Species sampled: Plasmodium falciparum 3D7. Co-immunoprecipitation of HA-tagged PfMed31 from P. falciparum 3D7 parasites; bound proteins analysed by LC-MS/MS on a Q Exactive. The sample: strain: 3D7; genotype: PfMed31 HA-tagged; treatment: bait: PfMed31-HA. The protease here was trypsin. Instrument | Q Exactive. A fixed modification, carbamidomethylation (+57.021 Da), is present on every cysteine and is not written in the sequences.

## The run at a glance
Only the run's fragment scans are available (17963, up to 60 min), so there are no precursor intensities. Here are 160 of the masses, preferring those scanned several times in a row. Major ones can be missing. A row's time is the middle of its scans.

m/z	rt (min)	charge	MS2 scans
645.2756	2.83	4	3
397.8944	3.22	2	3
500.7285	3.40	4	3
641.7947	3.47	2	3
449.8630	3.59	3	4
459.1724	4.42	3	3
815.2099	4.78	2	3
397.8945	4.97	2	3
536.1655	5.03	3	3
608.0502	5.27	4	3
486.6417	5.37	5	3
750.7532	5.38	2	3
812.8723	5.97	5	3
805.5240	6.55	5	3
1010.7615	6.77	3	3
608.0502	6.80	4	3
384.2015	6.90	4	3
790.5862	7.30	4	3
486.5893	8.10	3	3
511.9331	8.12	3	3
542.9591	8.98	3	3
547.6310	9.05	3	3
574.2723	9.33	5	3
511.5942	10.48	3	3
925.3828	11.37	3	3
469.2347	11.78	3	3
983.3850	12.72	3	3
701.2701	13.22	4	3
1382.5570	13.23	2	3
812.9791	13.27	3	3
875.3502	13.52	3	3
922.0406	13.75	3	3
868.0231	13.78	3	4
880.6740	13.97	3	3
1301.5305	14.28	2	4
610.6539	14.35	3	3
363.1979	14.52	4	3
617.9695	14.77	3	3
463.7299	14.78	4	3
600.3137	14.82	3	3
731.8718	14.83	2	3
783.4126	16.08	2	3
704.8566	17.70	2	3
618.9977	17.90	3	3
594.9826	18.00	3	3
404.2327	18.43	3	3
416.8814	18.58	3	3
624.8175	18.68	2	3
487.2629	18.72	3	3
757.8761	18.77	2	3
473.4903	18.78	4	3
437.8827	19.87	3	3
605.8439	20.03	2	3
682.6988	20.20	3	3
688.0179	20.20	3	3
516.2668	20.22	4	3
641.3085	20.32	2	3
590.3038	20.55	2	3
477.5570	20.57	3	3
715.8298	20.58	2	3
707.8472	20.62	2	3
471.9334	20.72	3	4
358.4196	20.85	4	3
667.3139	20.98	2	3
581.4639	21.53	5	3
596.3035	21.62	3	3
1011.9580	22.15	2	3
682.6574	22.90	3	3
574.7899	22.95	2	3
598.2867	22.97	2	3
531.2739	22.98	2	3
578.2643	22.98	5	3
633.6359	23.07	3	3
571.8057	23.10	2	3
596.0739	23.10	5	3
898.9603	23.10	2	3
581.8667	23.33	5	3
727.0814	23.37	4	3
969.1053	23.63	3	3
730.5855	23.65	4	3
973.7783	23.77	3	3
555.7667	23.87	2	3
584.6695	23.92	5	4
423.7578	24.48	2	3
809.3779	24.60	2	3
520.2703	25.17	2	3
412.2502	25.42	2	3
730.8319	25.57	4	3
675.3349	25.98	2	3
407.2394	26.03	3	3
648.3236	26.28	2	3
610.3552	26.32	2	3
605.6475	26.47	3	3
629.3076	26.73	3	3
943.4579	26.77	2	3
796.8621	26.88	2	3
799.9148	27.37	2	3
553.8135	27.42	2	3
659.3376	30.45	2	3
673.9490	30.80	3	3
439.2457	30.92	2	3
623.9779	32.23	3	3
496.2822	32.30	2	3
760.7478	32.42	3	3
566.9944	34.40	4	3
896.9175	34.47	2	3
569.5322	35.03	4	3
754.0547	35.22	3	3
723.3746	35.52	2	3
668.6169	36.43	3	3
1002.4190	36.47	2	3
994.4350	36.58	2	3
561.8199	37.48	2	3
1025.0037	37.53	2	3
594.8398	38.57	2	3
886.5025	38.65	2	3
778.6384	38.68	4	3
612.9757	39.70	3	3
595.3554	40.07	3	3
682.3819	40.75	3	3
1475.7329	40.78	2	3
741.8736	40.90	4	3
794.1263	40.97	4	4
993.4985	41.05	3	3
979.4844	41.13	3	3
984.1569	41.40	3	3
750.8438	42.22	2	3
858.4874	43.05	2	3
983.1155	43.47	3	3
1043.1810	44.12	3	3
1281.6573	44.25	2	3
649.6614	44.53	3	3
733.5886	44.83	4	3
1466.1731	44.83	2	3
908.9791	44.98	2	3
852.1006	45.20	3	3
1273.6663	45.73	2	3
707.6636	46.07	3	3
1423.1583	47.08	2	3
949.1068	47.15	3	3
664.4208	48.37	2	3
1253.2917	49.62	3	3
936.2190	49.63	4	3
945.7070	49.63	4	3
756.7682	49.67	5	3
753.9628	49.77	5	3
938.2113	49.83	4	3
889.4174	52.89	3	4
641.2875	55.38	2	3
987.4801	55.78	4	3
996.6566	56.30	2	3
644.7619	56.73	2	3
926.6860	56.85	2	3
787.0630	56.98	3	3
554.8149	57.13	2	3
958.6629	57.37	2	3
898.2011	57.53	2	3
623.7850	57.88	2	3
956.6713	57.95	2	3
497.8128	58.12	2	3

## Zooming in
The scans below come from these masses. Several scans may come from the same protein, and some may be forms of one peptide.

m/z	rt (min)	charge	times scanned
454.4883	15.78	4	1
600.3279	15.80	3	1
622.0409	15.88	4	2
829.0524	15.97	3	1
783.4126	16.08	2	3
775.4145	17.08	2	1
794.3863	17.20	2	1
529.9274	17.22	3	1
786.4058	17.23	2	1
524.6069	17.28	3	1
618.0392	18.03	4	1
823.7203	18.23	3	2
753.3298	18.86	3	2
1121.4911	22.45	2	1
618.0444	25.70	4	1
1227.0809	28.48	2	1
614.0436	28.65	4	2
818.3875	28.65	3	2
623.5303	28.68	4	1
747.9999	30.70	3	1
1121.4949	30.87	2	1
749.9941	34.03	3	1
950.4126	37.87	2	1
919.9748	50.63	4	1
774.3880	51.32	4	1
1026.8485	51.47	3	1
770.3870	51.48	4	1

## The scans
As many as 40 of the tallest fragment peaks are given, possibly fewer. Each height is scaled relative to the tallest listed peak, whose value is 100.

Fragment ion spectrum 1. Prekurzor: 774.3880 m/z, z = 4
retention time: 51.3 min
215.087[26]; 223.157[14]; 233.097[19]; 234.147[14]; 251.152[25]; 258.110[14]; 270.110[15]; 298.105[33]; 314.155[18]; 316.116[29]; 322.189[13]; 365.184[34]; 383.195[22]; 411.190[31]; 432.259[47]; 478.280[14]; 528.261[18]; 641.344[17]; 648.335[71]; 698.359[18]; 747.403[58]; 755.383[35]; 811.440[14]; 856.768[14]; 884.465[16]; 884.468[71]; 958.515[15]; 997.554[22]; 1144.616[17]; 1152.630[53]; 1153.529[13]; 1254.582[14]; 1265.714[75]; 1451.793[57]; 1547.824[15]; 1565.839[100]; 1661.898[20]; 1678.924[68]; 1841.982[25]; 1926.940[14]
Marked peaks:
  432.259 y4
  648.335 y6
  747.403 y7
  884.465 y8
  997.554 y9
  1144.616 y10
  1926.940 y17
  755.383 y20(3+)
  316.116 b3
  298.105 b3-H2O
  411.190 b4-H2O
Proposed peptide: EGELVFGVAH[+15.9949]IFASFNDTFIHVTDLSGR
Posterior probability: 30%
Close rivals: none

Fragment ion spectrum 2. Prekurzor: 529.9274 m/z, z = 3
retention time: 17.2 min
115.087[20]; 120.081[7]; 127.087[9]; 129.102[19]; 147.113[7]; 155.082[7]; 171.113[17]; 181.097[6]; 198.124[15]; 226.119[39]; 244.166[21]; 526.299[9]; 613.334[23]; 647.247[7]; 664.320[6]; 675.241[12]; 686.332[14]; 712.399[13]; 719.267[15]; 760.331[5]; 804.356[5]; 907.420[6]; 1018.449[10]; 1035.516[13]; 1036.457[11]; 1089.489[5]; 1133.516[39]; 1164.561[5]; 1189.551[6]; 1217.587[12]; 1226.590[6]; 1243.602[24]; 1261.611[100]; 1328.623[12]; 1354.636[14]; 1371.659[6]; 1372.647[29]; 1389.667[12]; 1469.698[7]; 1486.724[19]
Marked peaks:
  147.113 y1
  244.166 y2
  526.299 y5
  613.334 y6
  712.399 y7
  1164.561 y11
  1261.611 y12
  1389.667 y13
  1486.724 y14
  129.102 y1-H2O
  1243.602 y12-H2O
  1371.659 y13-H2O
  1372.647 y13-NH3
  686.332 y13-H2O(2+)
  1469.698 y14-NH3
  181.097 b2-H2O
  171.113 a2
  127.087 int. GP-CO
  155.082 int. GP
  198.124 int. PQ-CO
  226.119 int. PQ
Proposed peptide: TPQPETAIVSGPQPK, carrying a calcium ion in place of two protons (+37.947 Da) at an undetermined site
Posterior probability: 90%
Close rivals: none

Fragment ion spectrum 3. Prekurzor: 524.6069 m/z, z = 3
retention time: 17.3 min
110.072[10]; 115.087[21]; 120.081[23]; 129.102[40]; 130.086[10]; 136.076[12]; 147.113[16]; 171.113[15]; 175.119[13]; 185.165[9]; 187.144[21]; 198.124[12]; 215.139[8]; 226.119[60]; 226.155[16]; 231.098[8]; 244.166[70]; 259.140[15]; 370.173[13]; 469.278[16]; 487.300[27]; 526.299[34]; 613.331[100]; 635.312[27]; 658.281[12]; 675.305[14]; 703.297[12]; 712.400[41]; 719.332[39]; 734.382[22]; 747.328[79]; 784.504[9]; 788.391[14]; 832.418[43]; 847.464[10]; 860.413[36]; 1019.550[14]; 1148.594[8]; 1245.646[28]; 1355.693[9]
Relative to scan 2, this peptide measures about 15.96 Da lighter. Shared peaks include scan 2's y1, y2, y5, y6 and y7. Shifted by that mass: scan 2's y11 to 1148.594, y12 to 1245.646.
Marked peaks:
  147.113 y1
  244.166 y2
  469.278 y4
  526.299 y5
  613.331 y6
  712.400 y7
  1148.594 y11
  1245.646 y12
  747.328 b7
  860.413 b8
  129.102 y1-H2O
  130.086 y1-NH3
  226.155 y2-H2O
  1355.693 y13-H2O
  658.281 b6-H2O
  171.113 a2
  719.332 a7
  832.418 a8
  198.124 int. PQ-CO
  226.119 int. PQ
  370.173 int. SGPQ
Proposed peptide: TPQPETAIVSGPQPK + a sodium ion in place of a proton (+21.982 Da) (site open)
Posterior probability: 90%
Close rivals: none

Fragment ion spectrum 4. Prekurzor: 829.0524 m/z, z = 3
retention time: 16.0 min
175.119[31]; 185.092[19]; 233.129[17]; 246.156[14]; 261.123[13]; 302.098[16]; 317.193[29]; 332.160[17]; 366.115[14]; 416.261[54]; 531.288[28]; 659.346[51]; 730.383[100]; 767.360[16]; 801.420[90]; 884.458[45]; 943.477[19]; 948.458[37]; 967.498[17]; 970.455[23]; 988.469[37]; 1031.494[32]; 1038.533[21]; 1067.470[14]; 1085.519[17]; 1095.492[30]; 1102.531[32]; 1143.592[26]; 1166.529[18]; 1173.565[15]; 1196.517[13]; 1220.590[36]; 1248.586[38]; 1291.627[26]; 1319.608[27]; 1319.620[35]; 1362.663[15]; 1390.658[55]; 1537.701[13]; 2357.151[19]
Marked peaks:
  175.119 y1
  246.156 y2
  317.193 y3
  416.261 y4
  531.288 y5
  659.346 y6
  730.383 y7
  801.420 y8
  948.458 y9
  1095.492 y10
  1166.529 y11
  988.469 b9
  1085.519 b10
  1248.586 b11
  1319.620 b12
  1390.658 b13
  1537.701 b14
  884.458 y9-CH4SO
  1031.494 y10-CH4SO
  1102.531 y11-CH4SO
  1173.565 y12-CH4SO
  970.455 b9-H2O
  1220.590 a11
  1291.627 a12
  1362.663 a13
  185.092 int. SP
  233.129 int. PY-CO
  261.123 int. PY
  332.160 int. PYA
  366.115 int. AM[+15.9949]M[+15.9949]
Proposed peptide: VKADRDESSPYAAM[+15.9949]M[+15.9949]AAQDVAAR
Posterior probability: 99%
Close rivals: none

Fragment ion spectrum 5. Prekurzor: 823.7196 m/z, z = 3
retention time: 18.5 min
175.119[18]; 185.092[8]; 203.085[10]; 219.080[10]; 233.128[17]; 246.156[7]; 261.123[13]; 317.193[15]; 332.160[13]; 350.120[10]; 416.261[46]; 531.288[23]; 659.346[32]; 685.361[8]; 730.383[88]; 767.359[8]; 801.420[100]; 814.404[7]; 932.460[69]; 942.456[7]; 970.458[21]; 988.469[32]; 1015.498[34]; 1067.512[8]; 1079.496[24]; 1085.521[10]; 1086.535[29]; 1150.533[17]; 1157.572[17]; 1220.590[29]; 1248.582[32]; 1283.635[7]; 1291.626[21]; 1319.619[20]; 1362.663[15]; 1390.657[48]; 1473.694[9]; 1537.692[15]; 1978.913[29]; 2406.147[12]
Relative to scan 4, this peptide measures about 16.00 Da lighter. Recurring here: scan 4's y1, y2, y3, y4, y5, y6, y7 and y8. Moved by the same mass: that scan's y9 to 932.460, y10 to 1079.496, y11 to 1150.533.
Marked peaks:
  175.119 y1
  246.156 y2
  317.193 y3
  416.261 y4
  531.288 y5
  659.346 y6
  730.383 y7
  801.420 y8
  932.460 y9
  1079.496 y10
  1150.533 y11
  685.361 b6
  814.404 b7
  988.469 b9
  1085.521 b10
  1248.582 b11
  1319.619 b12
  1390.657 b13
  1537.692 b14
  1015.498 y10-CH4SO
  1086.535 y11-CH4SO
  1157.572 y12-CH4SO
  970.458 b9-H2O
  1067.512 b10-H2O
  1473.694 b14-CH4SO
  1220.590 a11
  1291.626 a12
  1362.663 a13
  185.092 int. SP
  203.085 int. MA
  219.080 int. AM[+15.9949]
  233.128 int. PY-CO
  261.123 int. PY
  332.160 int. PYA
  350.120 int. AM[+15.9949]M
Proposed peptide: VKADRDESSPYAAM[+15.9949]MAAQDVAAR
Posterior probability: 98%
Close rivals: none

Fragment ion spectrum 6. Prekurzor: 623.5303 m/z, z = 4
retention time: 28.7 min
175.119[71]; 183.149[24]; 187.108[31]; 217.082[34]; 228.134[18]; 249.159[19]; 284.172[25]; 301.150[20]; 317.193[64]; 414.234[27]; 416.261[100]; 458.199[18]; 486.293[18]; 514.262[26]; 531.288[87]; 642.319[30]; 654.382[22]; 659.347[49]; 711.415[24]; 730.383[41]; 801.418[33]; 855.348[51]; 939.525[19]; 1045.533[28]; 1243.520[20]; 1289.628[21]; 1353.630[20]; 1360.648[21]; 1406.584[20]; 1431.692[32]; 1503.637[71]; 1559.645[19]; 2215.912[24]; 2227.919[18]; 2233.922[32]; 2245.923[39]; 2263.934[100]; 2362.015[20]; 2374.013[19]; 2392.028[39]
Marked peaks: nothing assigned
Proposed peptide: not identified

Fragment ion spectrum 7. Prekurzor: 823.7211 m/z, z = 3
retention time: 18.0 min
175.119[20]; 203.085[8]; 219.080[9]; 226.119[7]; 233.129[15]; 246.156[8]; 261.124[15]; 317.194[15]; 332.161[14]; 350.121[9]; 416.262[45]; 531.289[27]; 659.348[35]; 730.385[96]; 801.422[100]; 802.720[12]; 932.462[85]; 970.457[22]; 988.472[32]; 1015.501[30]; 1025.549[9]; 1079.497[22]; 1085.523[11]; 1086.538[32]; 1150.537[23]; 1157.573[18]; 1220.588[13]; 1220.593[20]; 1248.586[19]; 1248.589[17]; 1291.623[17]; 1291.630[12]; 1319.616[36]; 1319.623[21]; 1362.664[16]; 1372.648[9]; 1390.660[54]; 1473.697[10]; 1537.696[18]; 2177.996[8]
The same precursor as scan 5. Shared peaks include that scan's y4, y5, y6, y7, y8, y9, y10 and y11.
Marked peaks:
  175.119 y1
  246.156 y2
  317.194 y3
  416.262 y4
  531.289 y5
  659.348 y6
  730.385 y7
  801.422 y8
  932.462 y9
  1079.497 y10
  1150.537 y11
  988.472 b9
  1085.523 b10
  1248.586 b11
  1319.623 b12
  1390.660 b13
  1537.696 b14
  1015.501 y10-CH4SO
  1086.538 y11-CH4SO
  1157.573 y12-CH4SO
  2177.996 y21-CH4SO
  970.457 b9-H2O
  1372.648 b13-H2O
  1473.697 b14-CH4SO
  1220.593 a11
  1291.630 a12
  1362.664 a13
  203.085 int. MA
  219.080 int. AM[+15.9949]
  233.129 int. PY-CO
  261.124 int. PY
  332.161 int. PYA
  350.121 int. AM[+15.9949]M
Proposed peptide: VKADRDESSPYAAM[+15.9949]MAAQDVAAR
Posterior probability: 98%
Close rivals: none

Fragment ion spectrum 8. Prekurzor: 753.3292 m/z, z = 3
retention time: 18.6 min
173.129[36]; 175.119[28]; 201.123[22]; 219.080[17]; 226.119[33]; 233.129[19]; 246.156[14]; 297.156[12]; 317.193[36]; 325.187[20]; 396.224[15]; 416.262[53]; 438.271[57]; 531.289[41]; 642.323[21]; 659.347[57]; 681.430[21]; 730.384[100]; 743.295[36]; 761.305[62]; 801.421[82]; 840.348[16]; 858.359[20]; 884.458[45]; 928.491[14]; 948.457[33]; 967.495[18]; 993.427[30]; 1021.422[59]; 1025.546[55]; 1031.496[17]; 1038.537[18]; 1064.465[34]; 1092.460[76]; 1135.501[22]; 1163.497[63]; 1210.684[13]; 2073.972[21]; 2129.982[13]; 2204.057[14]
Relative to scan 5, the neutral mass is about 211.17 Da lighter. Shared peaks include that scan's y1, y2, y3, y4, y5, y6, y7 and y8.
Marked peaks:
  175.119 y1
  246.156 y2
  317.193 y3
  416.262 y4
  531.289 y5
  659.347 y6
  730.384 y7
  801.421 y8
  948.457 y9
  761.305 b7
  858.359 b8
  1021.422 b9
  1092.460 b10
  1163.497 b11
  642.323 y6-NH3
  884.458 y9-CH4SO
  1031.496 y10-CH4SO
  743.295 b7-H2O
  840.348 b8-H2O
  993.427 a9
  1064.465 a10
  1135.501 a11
  219.080 int. AM[+15.9949]
Proposed peptide: ADRDESSPYAAM[+15.9949]M[+15.9949]AAQDVAAR
Posterior probability: 99%
Close rivals: none

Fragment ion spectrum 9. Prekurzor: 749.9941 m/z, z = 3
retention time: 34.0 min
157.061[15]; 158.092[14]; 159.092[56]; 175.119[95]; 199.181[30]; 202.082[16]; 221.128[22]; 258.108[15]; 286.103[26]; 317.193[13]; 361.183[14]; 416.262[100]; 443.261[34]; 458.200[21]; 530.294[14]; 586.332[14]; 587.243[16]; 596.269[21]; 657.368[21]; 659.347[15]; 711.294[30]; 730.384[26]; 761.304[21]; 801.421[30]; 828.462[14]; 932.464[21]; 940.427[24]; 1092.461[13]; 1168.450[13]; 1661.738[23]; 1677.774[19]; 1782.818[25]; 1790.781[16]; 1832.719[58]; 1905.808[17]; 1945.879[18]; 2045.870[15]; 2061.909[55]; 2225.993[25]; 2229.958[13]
Marked peaks: nothing assigned
Proposed peptide: unidentified

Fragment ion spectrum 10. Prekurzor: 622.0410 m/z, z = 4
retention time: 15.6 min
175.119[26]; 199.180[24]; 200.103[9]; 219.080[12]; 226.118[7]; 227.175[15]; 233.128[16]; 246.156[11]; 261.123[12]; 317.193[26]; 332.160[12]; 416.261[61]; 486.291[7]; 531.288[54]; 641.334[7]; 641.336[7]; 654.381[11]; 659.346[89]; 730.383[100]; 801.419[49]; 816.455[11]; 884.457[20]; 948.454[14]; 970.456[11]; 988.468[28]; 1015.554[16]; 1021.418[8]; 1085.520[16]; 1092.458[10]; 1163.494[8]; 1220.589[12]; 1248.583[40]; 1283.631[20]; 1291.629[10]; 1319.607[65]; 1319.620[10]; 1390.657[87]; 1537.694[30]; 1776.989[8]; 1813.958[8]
The same neutral mass as scan 4, at another charge and at about the same time. Recurring here: that scan's y2, y3, y4, y5, y6, y7, y8 and y9.
Marked peaks:
  175.119 y1
  246.156 y2
  317.193 y3
  416.261 y4
  531.288 y5
  659.346 y6
  730.383 y7
  801.419 y8
  948.454 y9
  988.468 b9
  1085.520 b10
  1248.583 b11
  1319.620 b12
  1390.657 b13
  1537.694 b14
  641.336 y6-H2O
  884.457 y9-CH4SO
  970.456 b9-H2O
  1220.589 a11
  1291.629 a12
  200.103 int. AQ
  219.080 int. AM[+15.9949]
  233.128 int. PY-CO
  261.123 int. PY
  332.160 int. PYA
Proposed peptide: VKADRDESSPYAAM[+15.9949]M[+15.9949]AAQDVAAR
Posterior probability: 99%
Close rivals: none

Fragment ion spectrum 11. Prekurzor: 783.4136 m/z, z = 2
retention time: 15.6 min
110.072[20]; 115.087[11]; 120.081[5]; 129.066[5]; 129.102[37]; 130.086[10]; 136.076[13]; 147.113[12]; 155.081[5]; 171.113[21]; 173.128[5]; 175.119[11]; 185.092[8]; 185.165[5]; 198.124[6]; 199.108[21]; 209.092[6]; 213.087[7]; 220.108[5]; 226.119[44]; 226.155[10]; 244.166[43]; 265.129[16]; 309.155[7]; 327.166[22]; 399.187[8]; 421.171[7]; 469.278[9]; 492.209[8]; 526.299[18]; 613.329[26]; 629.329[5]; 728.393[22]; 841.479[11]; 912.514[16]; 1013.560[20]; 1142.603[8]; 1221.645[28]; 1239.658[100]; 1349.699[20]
Marked peaks: nothing assigned
Proposed peptide: no peptide assigned

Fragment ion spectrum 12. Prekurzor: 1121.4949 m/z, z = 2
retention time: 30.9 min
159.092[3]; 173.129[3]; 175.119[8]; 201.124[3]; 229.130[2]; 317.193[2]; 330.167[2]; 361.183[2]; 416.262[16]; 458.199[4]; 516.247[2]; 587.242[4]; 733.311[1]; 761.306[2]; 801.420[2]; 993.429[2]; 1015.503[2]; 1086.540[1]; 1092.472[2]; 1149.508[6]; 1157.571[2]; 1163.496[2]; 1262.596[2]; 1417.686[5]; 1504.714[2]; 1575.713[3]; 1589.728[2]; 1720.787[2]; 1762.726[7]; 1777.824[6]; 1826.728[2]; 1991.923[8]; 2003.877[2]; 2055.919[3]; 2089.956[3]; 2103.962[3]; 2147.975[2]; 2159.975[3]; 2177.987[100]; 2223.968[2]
Marked peaks:
  175.119 y1
  317.193 y3
  416.262 y4
  801.420 y8
  2055.919 y19
  458.199 b4
  587.242 b5
  761.306 b7
  1163.496 b11
  1826.728 b17
  229.130 y2-NH3
  1015.503 y10-CH4SO
  1086.540 y11-CH4SO
  1157.571 y12-CH4SO
  1417.686 y14-CH4SO
  1504.714 y15-CH4SO
  1720.787 y17-CH4SO
  1991.923 y19-CH4SO
  1762.726 b17-CH4SO
  2003.877 b20-CH4SO
  733.311 a7
Proposed peptide: ADRDESSPYAAMM[+15.9949]AAQDVAAR
Posterior probability: 50%
Close rivals: ADRDESSPYAAM[+15.9949]MAAQDVAAR (50%)
The fragments leave the site open.

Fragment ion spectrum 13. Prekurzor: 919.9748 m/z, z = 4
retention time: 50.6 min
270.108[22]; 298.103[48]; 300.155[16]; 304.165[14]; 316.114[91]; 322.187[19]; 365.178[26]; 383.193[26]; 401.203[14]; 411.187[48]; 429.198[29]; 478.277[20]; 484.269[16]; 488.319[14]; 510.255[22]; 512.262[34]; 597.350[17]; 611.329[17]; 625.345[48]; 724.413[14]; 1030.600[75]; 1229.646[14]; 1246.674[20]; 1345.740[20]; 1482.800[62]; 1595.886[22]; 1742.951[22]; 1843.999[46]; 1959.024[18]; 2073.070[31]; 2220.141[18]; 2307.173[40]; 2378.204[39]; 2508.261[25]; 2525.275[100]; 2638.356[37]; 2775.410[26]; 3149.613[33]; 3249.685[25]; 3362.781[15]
Marked peaks:
  488.319 y4
  1030.600 y9
  1246.674 y11
  1345.740 y12
  1482.800 y13
  1595.886 y14
  1742.951 y15
  1843.999 y16
  1959.024 y17
  2073.070 y18
  2220.141 y19
  2307.173 y20
  2378.204 y21
  2525.275 y22
  2638.356 y23
  2775.410 y24
  3149.613 y28
  316.114 b3
  429.198 b4
  1229.646 y11-NH3
  2508.261 y22-NH3
  298.103 b3-H2O
  411.187 b4-H2O
  510.255 b5-H2O
  401.203 a4
  300.155 int. GEL
  304.165 int. VFG
  322.187 int. AHI
Proposed peptide: EGELVFGVAHIFASFNDTFIHVTDLSGRETLVR
Posterior probability: 99%
Close rivals: none

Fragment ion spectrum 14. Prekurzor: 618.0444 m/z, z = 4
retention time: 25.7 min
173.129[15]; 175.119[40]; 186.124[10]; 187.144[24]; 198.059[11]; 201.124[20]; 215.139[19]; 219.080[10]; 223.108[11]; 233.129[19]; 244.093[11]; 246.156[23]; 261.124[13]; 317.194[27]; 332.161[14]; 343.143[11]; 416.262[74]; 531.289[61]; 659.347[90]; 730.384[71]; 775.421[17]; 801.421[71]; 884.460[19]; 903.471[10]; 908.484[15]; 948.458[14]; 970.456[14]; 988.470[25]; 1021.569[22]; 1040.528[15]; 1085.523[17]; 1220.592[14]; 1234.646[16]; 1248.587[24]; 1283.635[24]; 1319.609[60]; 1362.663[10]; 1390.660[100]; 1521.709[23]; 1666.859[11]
Same neutral mass as scan 7, in a different charge state, but 8 min later. A modification may sit on another residue here, which would move the fragments between the two sites. Shared peaks include scan 7's y1, y2, y3, y4, y5, y6, y7 and y8.
Marked peaks:
  175.119 y1
  246.156 y2
  317.194 y3
  416.262 y4
  531.289 y5
  659.347 y6
  730.384 y7
  801.421 y8
  948.458 y9
  988.470 b9
  1085.523 b10
  1248.587 b11
  1390.660 b13
  1521.709 b14
  884.460 y9-CH4SO
  970.456 b9-H2O
  1220.592 a11
  1362.663 a13
  219.080 int. M[+15.9949]A
  233.129 int. PY-CO
  244.093 int. QD
  261.124 int. PY
  332.161 int. PYA
Proposed peptide: VKADRDESSPYAAMM[+15.9949]AAQDVAAR
Posterior probability: 98%
Close rivals: none

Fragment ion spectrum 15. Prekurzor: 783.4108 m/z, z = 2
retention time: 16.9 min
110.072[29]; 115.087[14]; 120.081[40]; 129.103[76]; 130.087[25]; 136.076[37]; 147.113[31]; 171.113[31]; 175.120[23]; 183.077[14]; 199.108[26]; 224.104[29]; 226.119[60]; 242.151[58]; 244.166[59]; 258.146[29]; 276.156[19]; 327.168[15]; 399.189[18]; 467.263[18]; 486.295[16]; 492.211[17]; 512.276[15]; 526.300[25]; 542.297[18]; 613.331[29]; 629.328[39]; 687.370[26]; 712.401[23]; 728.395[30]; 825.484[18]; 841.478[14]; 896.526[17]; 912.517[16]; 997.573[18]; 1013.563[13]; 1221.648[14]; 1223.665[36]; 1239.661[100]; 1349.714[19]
Compared with scan 3, the neutral mass is about 5.99 Da lighter. The peaks in common include that scan's y1 and y2. Shifted by that mass: that scan's y12 to 1239.661.
Marked peaks:
  147.113 y1
  244.166 y2
  542.297 y5
  629.328 y6
  728.395 y7
  841.478 y8
  912.517 y9
  1013.563 y10
  1239.661 y12
  199.108 b2
  327.168 b3
  129.103 y1-H2O
  130.087 y1-NH3
  467.263 y4-H2O
  1221.648 y12-H2O
  1349.714 y13-H2O
  171.113 a2
  399.189 int. PETA
  512.276 int. PETAI
Proposed peptide: TPQPETAIVSGP[+15.9949]QPK
Posterior probability: 60%
Close rivals: TPQP[+15.9949]ETAIVSGPQPK (10%)
The fragments leave the site open.

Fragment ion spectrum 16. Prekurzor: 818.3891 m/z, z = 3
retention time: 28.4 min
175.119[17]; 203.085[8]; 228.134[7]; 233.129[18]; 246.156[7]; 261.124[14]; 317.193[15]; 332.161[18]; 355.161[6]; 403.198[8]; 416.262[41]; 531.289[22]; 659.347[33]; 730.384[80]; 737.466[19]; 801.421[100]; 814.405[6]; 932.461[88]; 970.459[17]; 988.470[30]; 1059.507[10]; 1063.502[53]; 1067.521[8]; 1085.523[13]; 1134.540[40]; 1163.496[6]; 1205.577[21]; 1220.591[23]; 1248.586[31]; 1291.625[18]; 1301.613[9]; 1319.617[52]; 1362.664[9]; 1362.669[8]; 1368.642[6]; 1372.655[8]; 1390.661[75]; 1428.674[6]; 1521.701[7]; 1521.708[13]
Relative to scan 5, the neutral mass is about 15.99 Da lighter. The peaks in common include that scan's y2, y3, y4, y5, y6, y7, y8 and y9. Shifted by that mass: scan 5's b14 to 1521.701, y10 to 1063.502, y11 to 1134.540.
Marked peaks:
  175.119 y1
  246.156 y2
  317.193 y3
  416.262 y4
  531.289 y5
  659.347 y6
  730.384 y7
  801.421 y8
  932.461 y9
  1063.502 y10
  1134.540 y11
  1205.577 y12
  1368.642 y13
  814.405 b7
  988.470 b9
  1085.523 b10
  1248.586 b11
  1319.617 b12
  1390.661 b13
  1521.701 b14
  970.459 b9-H2O
  1067.521 b10-H2O
  1301.613 b12-H2O
  1372.655 b13-H2O
  1220.591 a11
  1291.625 a12
  1362.664 a13
  203.085 int. AM
  233.129 int. PY-CO
  261.124 int. PY
  332.161 int. PYA
  403.198 int. PYAA
Proposed peptide: VKADRDESSPYAAMMAAQDVAAR
Posterior probability: 99%
Close rivals: none

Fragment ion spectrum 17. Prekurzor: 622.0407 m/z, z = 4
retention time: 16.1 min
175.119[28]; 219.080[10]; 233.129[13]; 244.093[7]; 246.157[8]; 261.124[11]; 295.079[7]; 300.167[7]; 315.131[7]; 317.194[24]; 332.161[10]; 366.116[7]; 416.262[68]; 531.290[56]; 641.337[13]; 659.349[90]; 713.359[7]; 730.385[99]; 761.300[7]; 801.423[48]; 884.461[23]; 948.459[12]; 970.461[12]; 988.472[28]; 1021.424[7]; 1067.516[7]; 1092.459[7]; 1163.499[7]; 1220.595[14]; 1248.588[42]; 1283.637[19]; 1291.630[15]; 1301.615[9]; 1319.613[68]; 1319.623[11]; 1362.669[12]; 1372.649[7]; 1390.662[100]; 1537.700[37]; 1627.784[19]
Same precursor as scan 10. Shared peaks include scan 10's y2, y3, y4, y5, y6, y7, y8 and y9.
Marked peaks:
  175.119 y1
  246.157 y2
  317.194 y3
  416.262 y4
  531.290 y5
  659.349 y6
  730.385 y7
  801.423 y8
  948.459 y9
  988.472 b9
  1248.588 b11
  1319.623 b12
  1390.662 b13
  1537.700 b14
  300.167 y3-NH3
  641.337 y6-H2O
  713.359 y7-NH3
  884.461 y9-CH4SO
  970.461 b9-H2O
  1067.516 b10-H2O
  1301.615 b12-H2O
  1372.649 b13-H2O
  1220.595 a11
  1291.630 a12
  1362.669 a13
  219.080 int. AM[+15.9949]
  233.129 int. PY-CO
  244.093 int. QD
  261.124 int. PY
  295.079 int. M[+15.9949]M[+15.9949]
  315.131 int. AQD
  332.161 int. PYA
  366.116 int. AM[+15.9949]M[+15.9949]
Proposed peptide: VKADRDESSPYAAM[+15.9949]M[+15.9949]AAQDVAAR
Posterior probability: 99%
Close rivals: none

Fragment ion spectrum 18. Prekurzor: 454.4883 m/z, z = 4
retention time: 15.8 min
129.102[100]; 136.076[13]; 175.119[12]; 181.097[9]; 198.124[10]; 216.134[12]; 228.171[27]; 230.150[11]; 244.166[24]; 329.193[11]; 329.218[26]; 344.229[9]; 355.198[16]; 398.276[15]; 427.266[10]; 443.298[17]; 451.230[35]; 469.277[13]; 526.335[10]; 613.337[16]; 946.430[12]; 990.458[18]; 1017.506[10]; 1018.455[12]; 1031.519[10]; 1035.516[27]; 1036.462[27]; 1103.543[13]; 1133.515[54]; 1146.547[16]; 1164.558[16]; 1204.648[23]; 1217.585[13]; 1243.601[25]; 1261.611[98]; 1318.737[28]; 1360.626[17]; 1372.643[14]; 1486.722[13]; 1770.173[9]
Against scan 2, this peptide measures about 227.16 Da heavier. Recurring here: that scan's y2, y6, y11, y12 and y14.
Marked peaks:
  244.166 y2
  469.277 y4
  613.337 y6
  1164.558 y11
  1261.611 y12
  1486.722 y14
  228.171 b2
  329.218 b3
  990.458 b9
  1103.543 b10
  129.102 y1-H2O
  355.198 y3-NH3
  1146.547 y11-H2O
  1243.601 y12-H2O
  1372.643 y13-NH3
Proposed peptide: VKTPQPETAIVSGPQPK and a calcium ion in place of two protons (+37.947 Da), position not fixed by the fragments
Posterior probability: 90%
Close rivals: none

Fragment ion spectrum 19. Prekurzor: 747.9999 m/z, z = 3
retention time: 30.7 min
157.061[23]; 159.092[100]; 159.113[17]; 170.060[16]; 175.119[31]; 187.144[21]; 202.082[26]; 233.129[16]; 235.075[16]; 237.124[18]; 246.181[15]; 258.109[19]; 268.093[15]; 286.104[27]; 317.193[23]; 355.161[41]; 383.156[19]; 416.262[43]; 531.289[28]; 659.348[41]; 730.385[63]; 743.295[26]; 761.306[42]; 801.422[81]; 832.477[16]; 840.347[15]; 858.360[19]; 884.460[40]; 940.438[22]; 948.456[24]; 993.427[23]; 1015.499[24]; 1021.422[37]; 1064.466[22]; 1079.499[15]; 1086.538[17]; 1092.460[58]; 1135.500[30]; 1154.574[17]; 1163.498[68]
Compared with scan 8, the neutral mass is about 15.99 Da lighter. Shared peaks include that scan's y1, y3, y4, y5, y6, y7, y8 and y9.
Marked peaks:
  175.119 y1
  317.193 y3
  416.262 y4
  531.289 y5
  659.348 y6
  730.385 y7
  801.422 y8
  948.456 y9
  1079.499 y10
  761.306 b7
  858.360 b8
  1021.422 b9
  1092.460 b10
  1163.498 b11
  884.460 y9-CH4SO
  1015.499 y10-CH4SO
  1086.538 y11-CH4SO
  743.295 b7-H2O
  840.347 b8-H2O
  993.427 a9
  1064.466 a10
  1135.500 a11
Proposed peptide: ADRDESSPYAAMM[+15.9949]AAQDVAAR
Posterior probability: 95%
Close rivals: none

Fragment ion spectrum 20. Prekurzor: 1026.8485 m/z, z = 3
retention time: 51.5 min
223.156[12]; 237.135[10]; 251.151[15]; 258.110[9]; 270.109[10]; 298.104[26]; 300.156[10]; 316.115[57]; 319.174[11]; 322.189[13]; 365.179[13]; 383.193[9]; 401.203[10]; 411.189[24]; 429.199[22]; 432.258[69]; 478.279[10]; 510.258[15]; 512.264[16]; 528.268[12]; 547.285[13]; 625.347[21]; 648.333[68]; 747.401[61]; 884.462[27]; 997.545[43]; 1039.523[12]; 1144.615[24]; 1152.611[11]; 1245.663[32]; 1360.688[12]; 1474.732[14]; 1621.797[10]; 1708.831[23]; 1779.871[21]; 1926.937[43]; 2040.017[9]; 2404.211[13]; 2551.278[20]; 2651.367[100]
Against scan 13, this peptide measures about 598.35 Da lighter. Shared peaks include that scan's b3 and b4. Moved by the same mass: that scan's y9 to 432.258 (y4 here), y11 to 648.333 (y6 here), y12 to 747.401 (y7 here), y13 to 884.462 (y8 here), y14 to 997.545 (y9 here).
Marked peaks:
  319.174 y3
  432.258 y4
  547.285 y5
  648.333 y6
  747.401 y7
  884.462 y8
  997.545 y9
  1144.615 y10
  1245.663 y11
  1360.688 y12
  1474.732 y13
  1621.797 y14
  1708.831 y15
  1779.871 y16
  1926.937 y17
  2040.017 y18
  2404.211 y22
  2551.278 y23
  316.115 b3
  429.199 b4
  528.268 b5
  1039.523 b10
  1152.611 b11
  298.104 b3-H2O
  411.189 b4-H2O
  510.258 b5-H2O
  401.203 a4
  223.156 int. HI-CO
  237.135 int. HV
  251.151 int. HI
  300.156 int. GEL
  322.189 int. AHI
Proposed peptide: EGELVFGVAHIFASFNDTFIHVTDLSGR
Posterior probability: 99%
Close rivals: none

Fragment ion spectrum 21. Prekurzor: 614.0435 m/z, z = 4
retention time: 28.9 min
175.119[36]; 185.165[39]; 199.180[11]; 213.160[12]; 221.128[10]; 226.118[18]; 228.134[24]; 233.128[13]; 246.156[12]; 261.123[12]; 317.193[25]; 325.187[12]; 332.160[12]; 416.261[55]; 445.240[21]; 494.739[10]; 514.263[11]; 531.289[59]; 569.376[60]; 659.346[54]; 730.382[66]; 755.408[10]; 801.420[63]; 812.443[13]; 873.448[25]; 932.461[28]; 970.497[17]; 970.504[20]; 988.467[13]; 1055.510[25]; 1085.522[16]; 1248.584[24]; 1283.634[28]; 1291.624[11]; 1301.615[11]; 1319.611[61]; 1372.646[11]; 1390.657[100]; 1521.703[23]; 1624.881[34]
The same neutral mass as scan 16, at another charge. Recurring here: scan 16's y2, y3, y4, y5, y6, y7, y8 and y9.
Marked peaks:
  175.119 y1
  246.156 y2
  317.193 y3
  416.261 y4
  531.289 y5
  659.346 y6
  730.382 y7
  801.420 y8
  932.461 y9
  988.467 b9
  494.739 b9(2+)
  1085.522 b10
  1248.584 b11
  1319.611 b12
  1390.657 b13
  1521.703 b14
  514.263 y5-NH3
  1301.615 b12-H2O
  1372.646 b13-H2O
  1291.624 a12
  233.128 int. PY-CO
  261.123 int. PY
  332.160 int. PYA
Proposed peptide: VKADRDESSPYAAMMAAQDVAAR
Posterior probability: 99%
Close rivals: none

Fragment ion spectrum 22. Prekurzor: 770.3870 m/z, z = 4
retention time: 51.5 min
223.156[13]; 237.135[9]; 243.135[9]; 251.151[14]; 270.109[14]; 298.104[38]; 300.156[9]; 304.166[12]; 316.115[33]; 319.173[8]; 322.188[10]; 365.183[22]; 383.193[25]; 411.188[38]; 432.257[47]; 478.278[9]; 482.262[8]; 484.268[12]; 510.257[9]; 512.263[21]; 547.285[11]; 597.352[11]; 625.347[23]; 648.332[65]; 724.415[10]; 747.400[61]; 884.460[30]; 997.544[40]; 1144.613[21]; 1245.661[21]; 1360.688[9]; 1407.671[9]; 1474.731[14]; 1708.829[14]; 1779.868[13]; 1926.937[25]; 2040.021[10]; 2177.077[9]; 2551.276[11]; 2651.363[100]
The same neutral mass as scan 20, at another charge and at about the same time. Recurring here: that scan's y11, y12, y13, y15, y16, y17, y18 and y23.
Marked peaks:
  319.173 y3
  432.257 y4
  547.285 y5
  648.332 y6
  747.400 y7
  884.460 y8
  997.544 y9
  1144.613 y10
  1245.661 y11
  1360.688 y12
  1474.731 y13
  1708.829 y15
  1779.868 y16
  1926.937 y17
  2040.021 y18
  2177.077 y19
  2551.276 y23
  316.115 b3
  298.104 b3-H2O
  411.188 b4-H2O
  510.257 b5-H2O
  223.156 int. HI-CO
  237.135 int. HV
  243.135 int. EL
  251.151 int. HI
  300.156 int. GEL
  304.166 int. VFG
  322.188 int. AHI
Proposed peptide: EGELVFGVAHIFASFNDTFIHVTDLSGR
Posterior probability: 99%
Close rivals: none

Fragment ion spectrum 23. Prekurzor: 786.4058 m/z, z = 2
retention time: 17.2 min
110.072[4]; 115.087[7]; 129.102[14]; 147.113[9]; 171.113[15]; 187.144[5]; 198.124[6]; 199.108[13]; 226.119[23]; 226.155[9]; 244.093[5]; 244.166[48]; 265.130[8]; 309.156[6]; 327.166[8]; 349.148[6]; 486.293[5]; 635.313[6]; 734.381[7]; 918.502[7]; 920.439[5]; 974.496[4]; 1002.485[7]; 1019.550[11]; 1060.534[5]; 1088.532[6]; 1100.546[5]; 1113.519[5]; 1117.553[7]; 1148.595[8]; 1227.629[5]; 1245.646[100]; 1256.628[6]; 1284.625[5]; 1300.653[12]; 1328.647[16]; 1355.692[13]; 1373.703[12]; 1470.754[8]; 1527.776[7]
Marked peaks: nothing assigned
Proposed peptide: no peptide assigned

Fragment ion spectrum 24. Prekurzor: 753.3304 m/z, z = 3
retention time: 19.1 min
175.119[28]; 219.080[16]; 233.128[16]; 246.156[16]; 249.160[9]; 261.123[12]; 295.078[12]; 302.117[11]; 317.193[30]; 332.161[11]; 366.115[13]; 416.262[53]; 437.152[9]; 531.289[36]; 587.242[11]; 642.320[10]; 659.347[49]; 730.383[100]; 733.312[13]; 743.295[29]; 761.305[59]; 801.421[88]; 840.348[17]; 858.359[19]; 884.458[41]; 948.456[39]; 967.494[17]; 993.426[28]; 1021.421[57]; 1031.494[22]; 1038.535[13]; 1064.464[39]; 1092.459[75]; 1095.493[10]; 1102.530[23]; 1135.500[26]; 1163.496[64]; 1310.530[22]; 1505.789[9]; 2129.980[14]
Same precursor as scan 8. Recurring here: that scan's y2, y3, y4, y5, y6, y7, y8 and y9.
Marked peaks:
  175.119 y1
  246.156 y2
  317.193 y3
  416.262 y4
  531.289 y5
  659.347 y6
  730.383 y7
  801.421 y8
  948.456 y9
  1095.493 y10
  587.242 b5
  761.305 b7
  858.359 b8
  1021.421 b9
  1092.459 b10
  1163.496 b11
  1310.530 b12
  642.320 y6-NH3
  884.458 y9-CH4SO
  1031.494 y10-CH4SO
  1102.530 y11-CH4SO
  743.295 b7-H2O
  840.348 b8-H2O
  733.312 a7
  993.426 a9
  1064.464 a10
  1135.500 a11
  219.080 int. AM[+15.9949]
  233.128 int. PY-CO
  261.123 int. PY
  295.078 int. M[+15.9949]M[+15.9949]
  332.161 int. PYA
  366.115 int. AM[+15.9949]M[+15.9949]
  437.152 int. AAM[+15.9949]M[+15.9949]
Proposed peptide: ADRDESSPYAAM[+15.9949]M[+15.9949]AAQDVAAR
Posterior probability: 99%
Close rivals: none

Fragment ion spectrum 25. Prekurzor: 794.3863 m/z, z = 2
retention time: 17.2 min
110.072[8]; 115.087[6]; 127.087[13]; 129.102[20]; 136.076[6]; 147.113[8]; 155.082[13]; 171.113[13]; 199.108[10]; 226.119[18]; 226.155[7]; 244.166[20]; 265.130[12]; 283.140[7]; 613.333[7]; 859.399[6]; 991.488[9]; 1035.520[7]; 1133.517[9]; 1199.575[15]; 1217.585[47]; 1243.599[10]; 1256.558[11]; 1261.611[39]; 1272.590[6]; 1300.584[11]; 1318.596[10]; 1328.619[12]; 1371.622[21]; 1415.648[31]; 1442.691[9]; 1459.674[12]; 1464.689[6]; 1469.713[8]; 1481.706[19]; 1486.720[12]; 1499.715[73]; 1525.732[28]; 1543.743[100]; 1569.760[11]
Marked peaks:
  147.113 y1
  244.166 y2
  613.333 y6
  1261.611 y12
  1486.720 y14
  199.108 b2
  129.102 y1-H2O
  226.155 y2-H2O
  1243.599 y12-H2O
  171.113 a2
Proposed peptide: TPQPETAIVSGPQPK with a calcium ion in place of two protons (+37.947 Da) (unlocalised)
Posterior probability: 40%
Close rivals: none

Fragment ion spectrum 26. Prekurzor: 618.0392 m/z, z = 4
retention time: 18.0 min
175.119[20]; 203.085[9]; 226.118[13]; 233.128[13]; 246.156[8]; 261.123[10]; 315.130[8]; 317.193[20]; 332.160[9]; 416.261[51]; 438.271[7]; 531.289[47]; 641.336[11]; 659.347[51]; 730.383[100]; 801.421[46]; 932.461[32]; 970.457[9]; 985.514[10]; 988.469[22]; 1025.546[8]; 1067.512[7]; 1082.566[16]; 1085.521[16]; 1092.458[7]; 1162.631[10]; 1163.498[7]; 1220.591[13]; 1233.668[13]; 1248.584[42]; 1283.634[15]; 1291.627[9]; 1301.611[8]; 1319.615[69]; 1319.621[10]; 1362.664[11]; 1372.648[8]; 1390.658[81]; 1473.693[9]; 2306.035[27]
The same neutral mass as scan 5, in a different charge state and at about the same time. Shared peaks include that scan's y2, y3, y4, y5, y6, y7, y8 and y9.
Marked peaks:
  175.119 y1
  246.156 y2
  317.193 y3
  416.261 y4
  531.289 y5
  659.347 y6
  730.383 y7
  801.421 y8
  932.461 y9
  988.469 b9
  1085.521 b10
  1248.584 b11
  1319.621 b12
  1390.658 b13
  641.336 y6-H2O
  970.457 b9-H2O
  1067.512 b10-H2O
  1301.611 b12-H2O
  1372.648 b13-H2O
  1473.693 b14-CH4SO
  1220.591 a11
  1291.627 a12
  1362.664 a13
  203.085 int. MA
  233.128 int. PY-CO
  261.123 int. PY
  315.130 int. AQD
  332.160 int. PYA
Proposed peptide: VKADRDESSPYAAM[+15.9949]MAAQDVAAR
Posterior probability: 85%
Close rivals: none

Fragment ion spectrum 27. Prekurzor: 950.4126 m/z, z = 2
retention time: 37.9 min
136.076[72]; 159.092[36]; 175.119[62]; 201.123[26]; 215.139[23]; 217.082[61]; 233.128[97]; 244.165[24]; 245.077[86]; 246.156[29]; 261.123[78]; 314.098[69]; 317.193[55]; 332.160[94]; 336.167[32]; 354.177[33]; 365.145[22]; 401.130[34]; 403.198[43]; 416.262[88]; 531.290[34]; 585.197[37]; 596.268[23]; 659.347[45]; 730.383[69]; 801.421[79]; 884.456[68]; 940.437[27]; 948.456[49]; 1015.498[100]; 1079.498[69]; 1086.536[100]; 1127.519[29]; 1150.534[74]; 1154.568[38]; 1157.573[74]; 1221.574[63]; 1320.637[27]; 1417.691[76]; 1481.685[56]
Against scan 19, the neutral mass is about 342.17 Da lighter. Shared peaks include scan 19's y3, y4, y5, y6, y7, y8, y9 and y10.
Marked peaks:
  175.119 y1
  246.156 y2
  317.193 y3
  416.262 y4
  531.290 y5
  659.347 y6
  730.383 y7
  801.421 y8
  948.456 y9
  1079.498 y10
  1150.534 y11
  1221.574 y12
  1481.685 y14
  245.077 b2
  884.456 y9-CH4SO
  1015.498 y10-CH4SO
  1086.536 y11-CH4SO
  1157.573 y12-CH4SO
  1320.637 y13-CH4SO
  1417.691 y14-CH4SO
  314.098 b3-H2O
  401.130 b4-H2O
  217.082 a2
  233.128 int. PY-CO
  261.123 int. PY
  332.160 int. PYA
  403.198 int. PYAA
  136.076 immonium Y
Proposed peptide: DESSPYAAMM[+15.9949]AAQDVAAR
Posterior probability: 98%
Close rivals: none

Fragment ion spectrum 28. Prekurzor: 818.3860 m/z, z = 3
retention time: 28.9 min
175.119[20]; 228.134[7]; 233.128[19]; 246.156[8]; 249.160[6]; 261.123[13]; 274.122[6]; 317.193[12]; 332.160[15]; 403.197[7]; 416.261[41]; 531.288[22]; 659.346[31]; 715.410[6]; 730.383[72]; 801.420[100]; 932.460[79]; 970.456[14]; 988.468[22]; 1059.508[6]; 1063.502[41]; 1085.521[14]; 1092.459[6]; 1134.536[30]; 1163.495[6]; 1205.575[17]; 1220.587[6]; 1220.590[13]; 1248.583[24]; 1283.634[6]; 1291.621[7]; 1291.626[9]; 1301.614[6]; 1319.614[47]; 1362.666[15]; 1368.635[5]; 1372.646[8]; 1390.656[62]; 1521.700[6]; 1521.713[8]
Same neutral mass as scan 21, in a different charge state and at about the same time. The peaks in common include that scan's y2, y3, y4, y5, y6, y7, y8 and y9.
Marked peaks:
  175.119 y1
  246.156 y2
  317.193 y3
  416.261 y4
  531.288 y5
  659.346 y6
  730.383 y7
  801.420 y8
  932.460 y9
  1063.502 y10
  1134.536 y11
  1205.575 y12
  1368.635 y13
  988.468 b9
  1085.521 b10
  1248.583 b11
  1319.614 b12
  1390.656 b13
  1521.700 b14
  970.456 b9-H2O
  1301.614 b12-H2O
  1372.646 b13-H2O
  1220.590 a11
  1291.626 a12
  1362.666 a13
  233.128 int. PY-CO
  261.123 int. PY
  274.122 int. AAM
  332.160 int. PYA
  403.197 int. PYAA
Proposed peptide: VKADRDESSPYAAMMAAQDVAAR
Posterior probability: 99%
Close rivals: none

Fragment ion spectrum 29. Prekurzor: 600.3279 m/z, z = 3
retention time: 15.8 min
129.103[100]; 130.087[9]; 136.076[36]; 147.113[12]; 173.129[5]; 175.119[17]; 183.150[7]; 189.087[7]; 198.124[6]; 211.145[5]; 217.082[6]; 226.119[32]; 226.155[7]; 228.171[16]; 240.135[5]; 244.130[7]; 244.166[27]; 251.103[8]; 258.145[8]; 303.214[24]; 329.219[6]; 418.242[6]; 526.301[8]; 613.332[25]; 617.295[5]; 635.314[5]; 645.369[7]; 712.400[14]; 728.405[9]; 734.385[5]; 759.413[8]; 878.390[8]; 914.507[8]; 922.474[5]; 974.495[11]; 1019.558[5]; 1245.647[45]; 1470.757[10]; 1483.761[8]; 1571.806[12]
Relative to scan 3, the neutral mass is about 227.16 Da heavier. Recurring here: scan 3's y1, y2, y5, y6, y7 and y12. Moved by the same mass: that scan's b7 to 974.495 (b9 here).
Marked peaks:
  147.113 y1
  244.166 y2
  526.301 y5
  613.332 y6
  712.400 y7
  1245.647 y12
  1470.757 y14
  1571.806 y15
  228.171 b2
  329.219 b3
  974.495 b9
  129.103 y1-H2O
  130.087 y1-NH3
  226.155 y2-H2O
  211.145 b2-NH3
  226.119 int. VSG-H2O
  244.130 int. VSG
Proposed peptide: VKTPQPETAIVSGPQPK with a sodium ion in place of a proton (+21.982 Da) (unlocalised)
Posterior probability: 90%
Close rivals: none

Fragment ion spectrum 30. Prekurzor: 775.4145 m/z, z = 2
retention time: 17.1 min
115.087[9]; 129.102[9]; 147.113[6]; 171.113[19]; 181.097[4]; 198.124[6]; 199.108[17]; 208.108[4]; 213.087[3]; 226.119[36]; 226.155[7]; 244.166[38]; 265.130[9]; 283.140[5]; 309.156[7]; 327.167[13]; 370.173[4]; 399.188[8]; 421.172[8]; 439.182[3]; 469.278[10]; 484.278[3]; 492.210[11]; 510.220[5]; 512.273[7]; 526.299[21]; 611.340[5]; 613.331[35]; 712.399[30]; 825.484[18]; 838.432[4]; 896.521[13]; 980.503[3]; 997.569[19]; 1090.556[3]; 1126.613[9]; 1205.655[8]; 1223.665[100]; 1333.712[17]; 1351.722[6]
Against scan 3, the neutral mass is about 21.98 Da lighter. The peaks in common include scan 3's y1, y2, y4, y5, y6 and y7. Moved by the same mass: scan 3's b8 to 838.432, y11 to 1126.613, y12 to 1223.665.
Marked peaks:
  147.113 y1
  244.166 y2
  469.278 y4
  526.299 y5
  613.331 y6
  712.399 y7
  825.484 y8
  896.521 y9
  997.569 y10
  1126.613 y11
  1223.665 y12
  1351.722 y13
  199.108 b2
  327.167 b3
  838.432 b8
  129.102 y1-H2O
  226.155 y2-H2O
  1205.655 y12-H2O
  1333.712 y13-H2O
  181.097 b2-H2O
  309.156 b3-H2O
  171.113 a2
  198.124 int. PQ-CO
  226.119 int. PQ
  283.140 int. GPQ
  370.173 int. SGPQ
  399.188 int. PETA
  512.273 int. PETAI
  611.340 int. PETAIV
Proposed peptide: TPQPETAIVSGPQPK
Posterior probability: 99%
Close rivals: none

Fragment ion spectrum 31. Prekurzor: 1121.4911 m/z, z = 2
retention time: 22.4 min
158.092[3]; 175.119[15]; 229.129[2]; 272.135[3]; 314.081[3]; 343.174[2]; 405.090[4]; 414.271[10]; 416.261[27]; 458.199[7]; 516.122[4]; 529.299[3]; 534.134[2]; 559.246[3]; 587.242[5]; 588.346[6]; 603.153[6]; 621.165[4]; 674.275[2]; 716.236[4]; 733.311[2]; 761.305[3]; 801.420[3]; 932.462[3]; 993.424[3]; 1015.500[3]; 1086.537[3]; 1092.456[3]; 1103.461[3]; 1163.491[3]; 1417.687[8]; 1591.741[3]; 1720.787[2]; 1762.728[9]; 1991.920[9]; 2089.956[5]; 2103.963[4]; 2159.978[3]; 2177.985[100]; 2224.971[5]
Same neutral mass as scan 19, in a different charge state, but 8 min earlier. A modification may sit on another residue here, which would move the fragments between the two sites. Recurring here: scan 19's b7, b10, b11, y1, y4 and y8.
Marked peaks:
  175.119 y1
  416.261 y4
  801.420 y8
  932.462 y9
  343.174 b3
  458.199 b4
  587.242 b5
  674.275 b6
  761.305 b7
  1092.456 b10
  1163.491 b11
  158.092 y1-NH3
  229.129 y2-NH3
  1015.500 y10-CH4SO
  1086.537 y11-CH4SO
  1417.687 y14-CH4SO
  1720.787 y17-CH4SO
  1991.920 y19-CH4SO
  1762.728 b17-CH4SO
  559.246 a5
  733.311 a7
Proposed peptide: ADRDESSPYAAM[+15.9949]MAAQDVAAR
Posterior probability: 95%
Close rivals: none

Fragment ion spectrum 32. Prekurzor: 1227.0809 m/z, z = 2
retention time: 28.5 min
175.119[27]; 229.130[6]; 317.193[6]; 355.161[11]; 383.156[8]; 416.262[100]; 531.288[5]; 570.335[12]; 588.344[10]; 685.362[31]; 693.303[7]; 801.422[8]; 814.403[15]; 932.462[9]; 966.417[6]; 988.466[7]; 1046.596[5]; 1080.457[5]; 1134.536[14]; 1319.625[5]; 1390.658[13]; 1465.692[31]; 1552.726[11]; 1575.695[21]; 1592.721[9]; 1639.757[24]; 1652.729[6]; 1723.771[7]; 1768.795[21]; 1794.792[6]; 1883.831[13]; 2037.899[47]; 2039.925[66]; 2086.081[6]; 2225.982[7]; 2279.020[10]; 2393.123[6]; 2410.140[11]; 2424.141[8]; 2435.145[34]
Same neutral mass as scan 16, in a different charge state and at about the same time. The peaks in common include that scan's b13, y1, y3, y4, y5, y8, y9 and y11.
Marked peaks:
  175.119 y1
  317.193 y3
  416.262 y4
  531.288 y5
  801.422 y8
  932.462 y9
  1134.536 y11
  1465.692 y14
  1552.726 y15
  1639.757 y16
  1768.795 y17
  1883.831 y18
  2039.925 y19
  2225.982 y21
  570.335 b5
  685.362 b6
  814.403 b7
  988.466 b9
  1319.625 b12
  1390.658 b13
  1652.729 b15
  1723.771 b16
  2037.899 b19
  2279.020 b22
  229.130 y2-NH3
Proposed peptide: VKADRDESSPYAAMMAAQDVAAR
Posterior probability: 99%
Close rivals: none

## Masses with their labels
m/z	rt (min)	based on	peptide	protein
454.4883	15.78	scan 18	VKTPQPETAIVSGPQPK plus a calcium ion in place of two protons (+37.947 Da), site not determined	40S ribosomal protein S11 (A0A5K1K925)
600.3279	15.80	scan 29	VKTPQPETAIVSGPQPK with a sodium ion in place of a proton (+21.982 Da) (unlocalised)	40S ribosomal protein S11 (A0A5K1K925)
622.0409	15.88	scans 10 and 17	VKADRDESSPYAAM[+15.9949]M[+15.9949]AAQDVAAR	40S ribosomal protein S11 (A0A5K1K925)
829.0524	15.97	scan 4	VKADRDESSPYAAM[+15.9949]M[+15.9949]AAQDVAAR	40S ribosomal protein S11 (A0A5K1K925)
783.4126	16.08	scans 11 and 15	TPQPETAIVSGP[+15.9949]QPK (uncertain)	40S ribosomal protein S11 (A0A5K1K925), if the peptide is right
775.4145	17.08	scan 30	TPQPETAIVSGPQPK	40S ribosomal protein S11 (A0A5K1K925)
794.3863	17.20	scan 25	TPQPETAIVSGPQPK with a calcium ion in place of two protons (+37.947 Da) (unlocalised) (only a guess)	40S ribosomal protein S11 (A0A5K1K925), if the peptide is right
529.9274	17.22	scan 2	TPQPETAIVSGPQPK plus a calcium ion in place of two protons (+37.947 Da), site not determined	40S ribosomal protein S11 (A0A5K1K925)
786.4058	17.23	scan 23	unknown	-
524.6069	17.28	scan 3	TPQPETAIVSGPQPK, carrying a sodium ion in place of a proton (+21.982 Da) at an undetermined site	40S ribosomal protein S11 (A0A5K1K925)
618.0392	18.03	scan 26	VKADRDESSPYAAM[+15.9949]MAAQDVAAR	40S ribosomal protein S11 (A0A5K1K925)
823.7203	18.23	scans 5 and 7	VKADRDESSPYAAM[+15.9949]MAAQDVAAR	40S ribosomal protein S11 (A0A5K1K925)
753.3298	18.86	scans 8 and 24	ADRDESSPYAAM[+15.9949]M[+15.9949]AAQDVAAR	40S ribosomal protein S11 (A0A5K1K925)
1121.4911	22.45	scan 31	ADRDESSPYAAM[+15.9949]MAAQDVAAR	40S ribosomal protein S11 (A0A5K1K925)
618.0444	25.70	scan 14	VKADRDESSPYAAMM[+15.9949]AAQDVAAR	40S ribosomal protein S11 (A0A5K1K925)
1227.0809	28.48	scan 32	VKADRDESSPYAAMMAAQDVAAR	40S ribosomal protein S11 (A0A5K1K925)
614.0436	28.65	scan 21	VKADRDESSPYAAMMAAQDVAAR	40S ribosomal protein S11 (A0A5K1K925)
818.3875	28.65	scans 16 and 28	VKADRDESSPYAAMMAAQDVAAR	40S ribosomal protein S11 (A0A5K1K925)
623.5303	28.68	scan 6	unknown	-
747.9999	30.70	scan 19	ADRDESSPYAAMM[+15.9949]AAQDVAAR	40S ribosomal protein S11 (A0A5K1K925)
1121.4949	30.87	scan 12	ADRDESSPYAAMM[+15.9949]AAQDVAAR (site uncertain)	40S ribosomal protein S11 (A0A5K1K925)
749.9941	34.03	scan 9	unknown	-
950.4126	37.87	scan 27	DESSPYAAMM[+15.9949]AAQDVAAR	40S ribosomal protein S11 (A0A5K1K925)
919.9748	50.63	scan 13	EGELVFGVAHIFASFNDTFIHVTDLSGRETLVR	40S ribosomal protein S11 (A0A5K1K925)
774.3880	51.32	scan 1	EGELVFGVAH[+15.9949]IFASFNDTFIHVTDLSGR (only a guess)	40S ribosomal protein S11 (A0A5K1K925), if the peptide is right
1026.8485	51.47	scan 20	EGELVFGVAHIFASFNDTFIHVTDLSGR	40S ribosomal protein S11 (A0A5K1K925)
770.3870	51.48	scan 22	EGELVFGVAHIFASFNDTFIHVTDLSGR	40S ribosomal protein S11 (A0A5K1K925)

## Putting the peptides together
- Scans 2, 3, 4, 5, 7, 8, 10, 12, 13, 14, 16, 17, 18, 19, 20, 21, 22, 24, 26, 27, 28, 29, 30, 31 and 32: 7 peptides of 40S ribosomal protein S11 (PF3D7_0516200, A0A5K1K925). These scans cover residues 6-55 and 62-84 of its 151 residues. Scans 1, 15 and 25 may belong here too.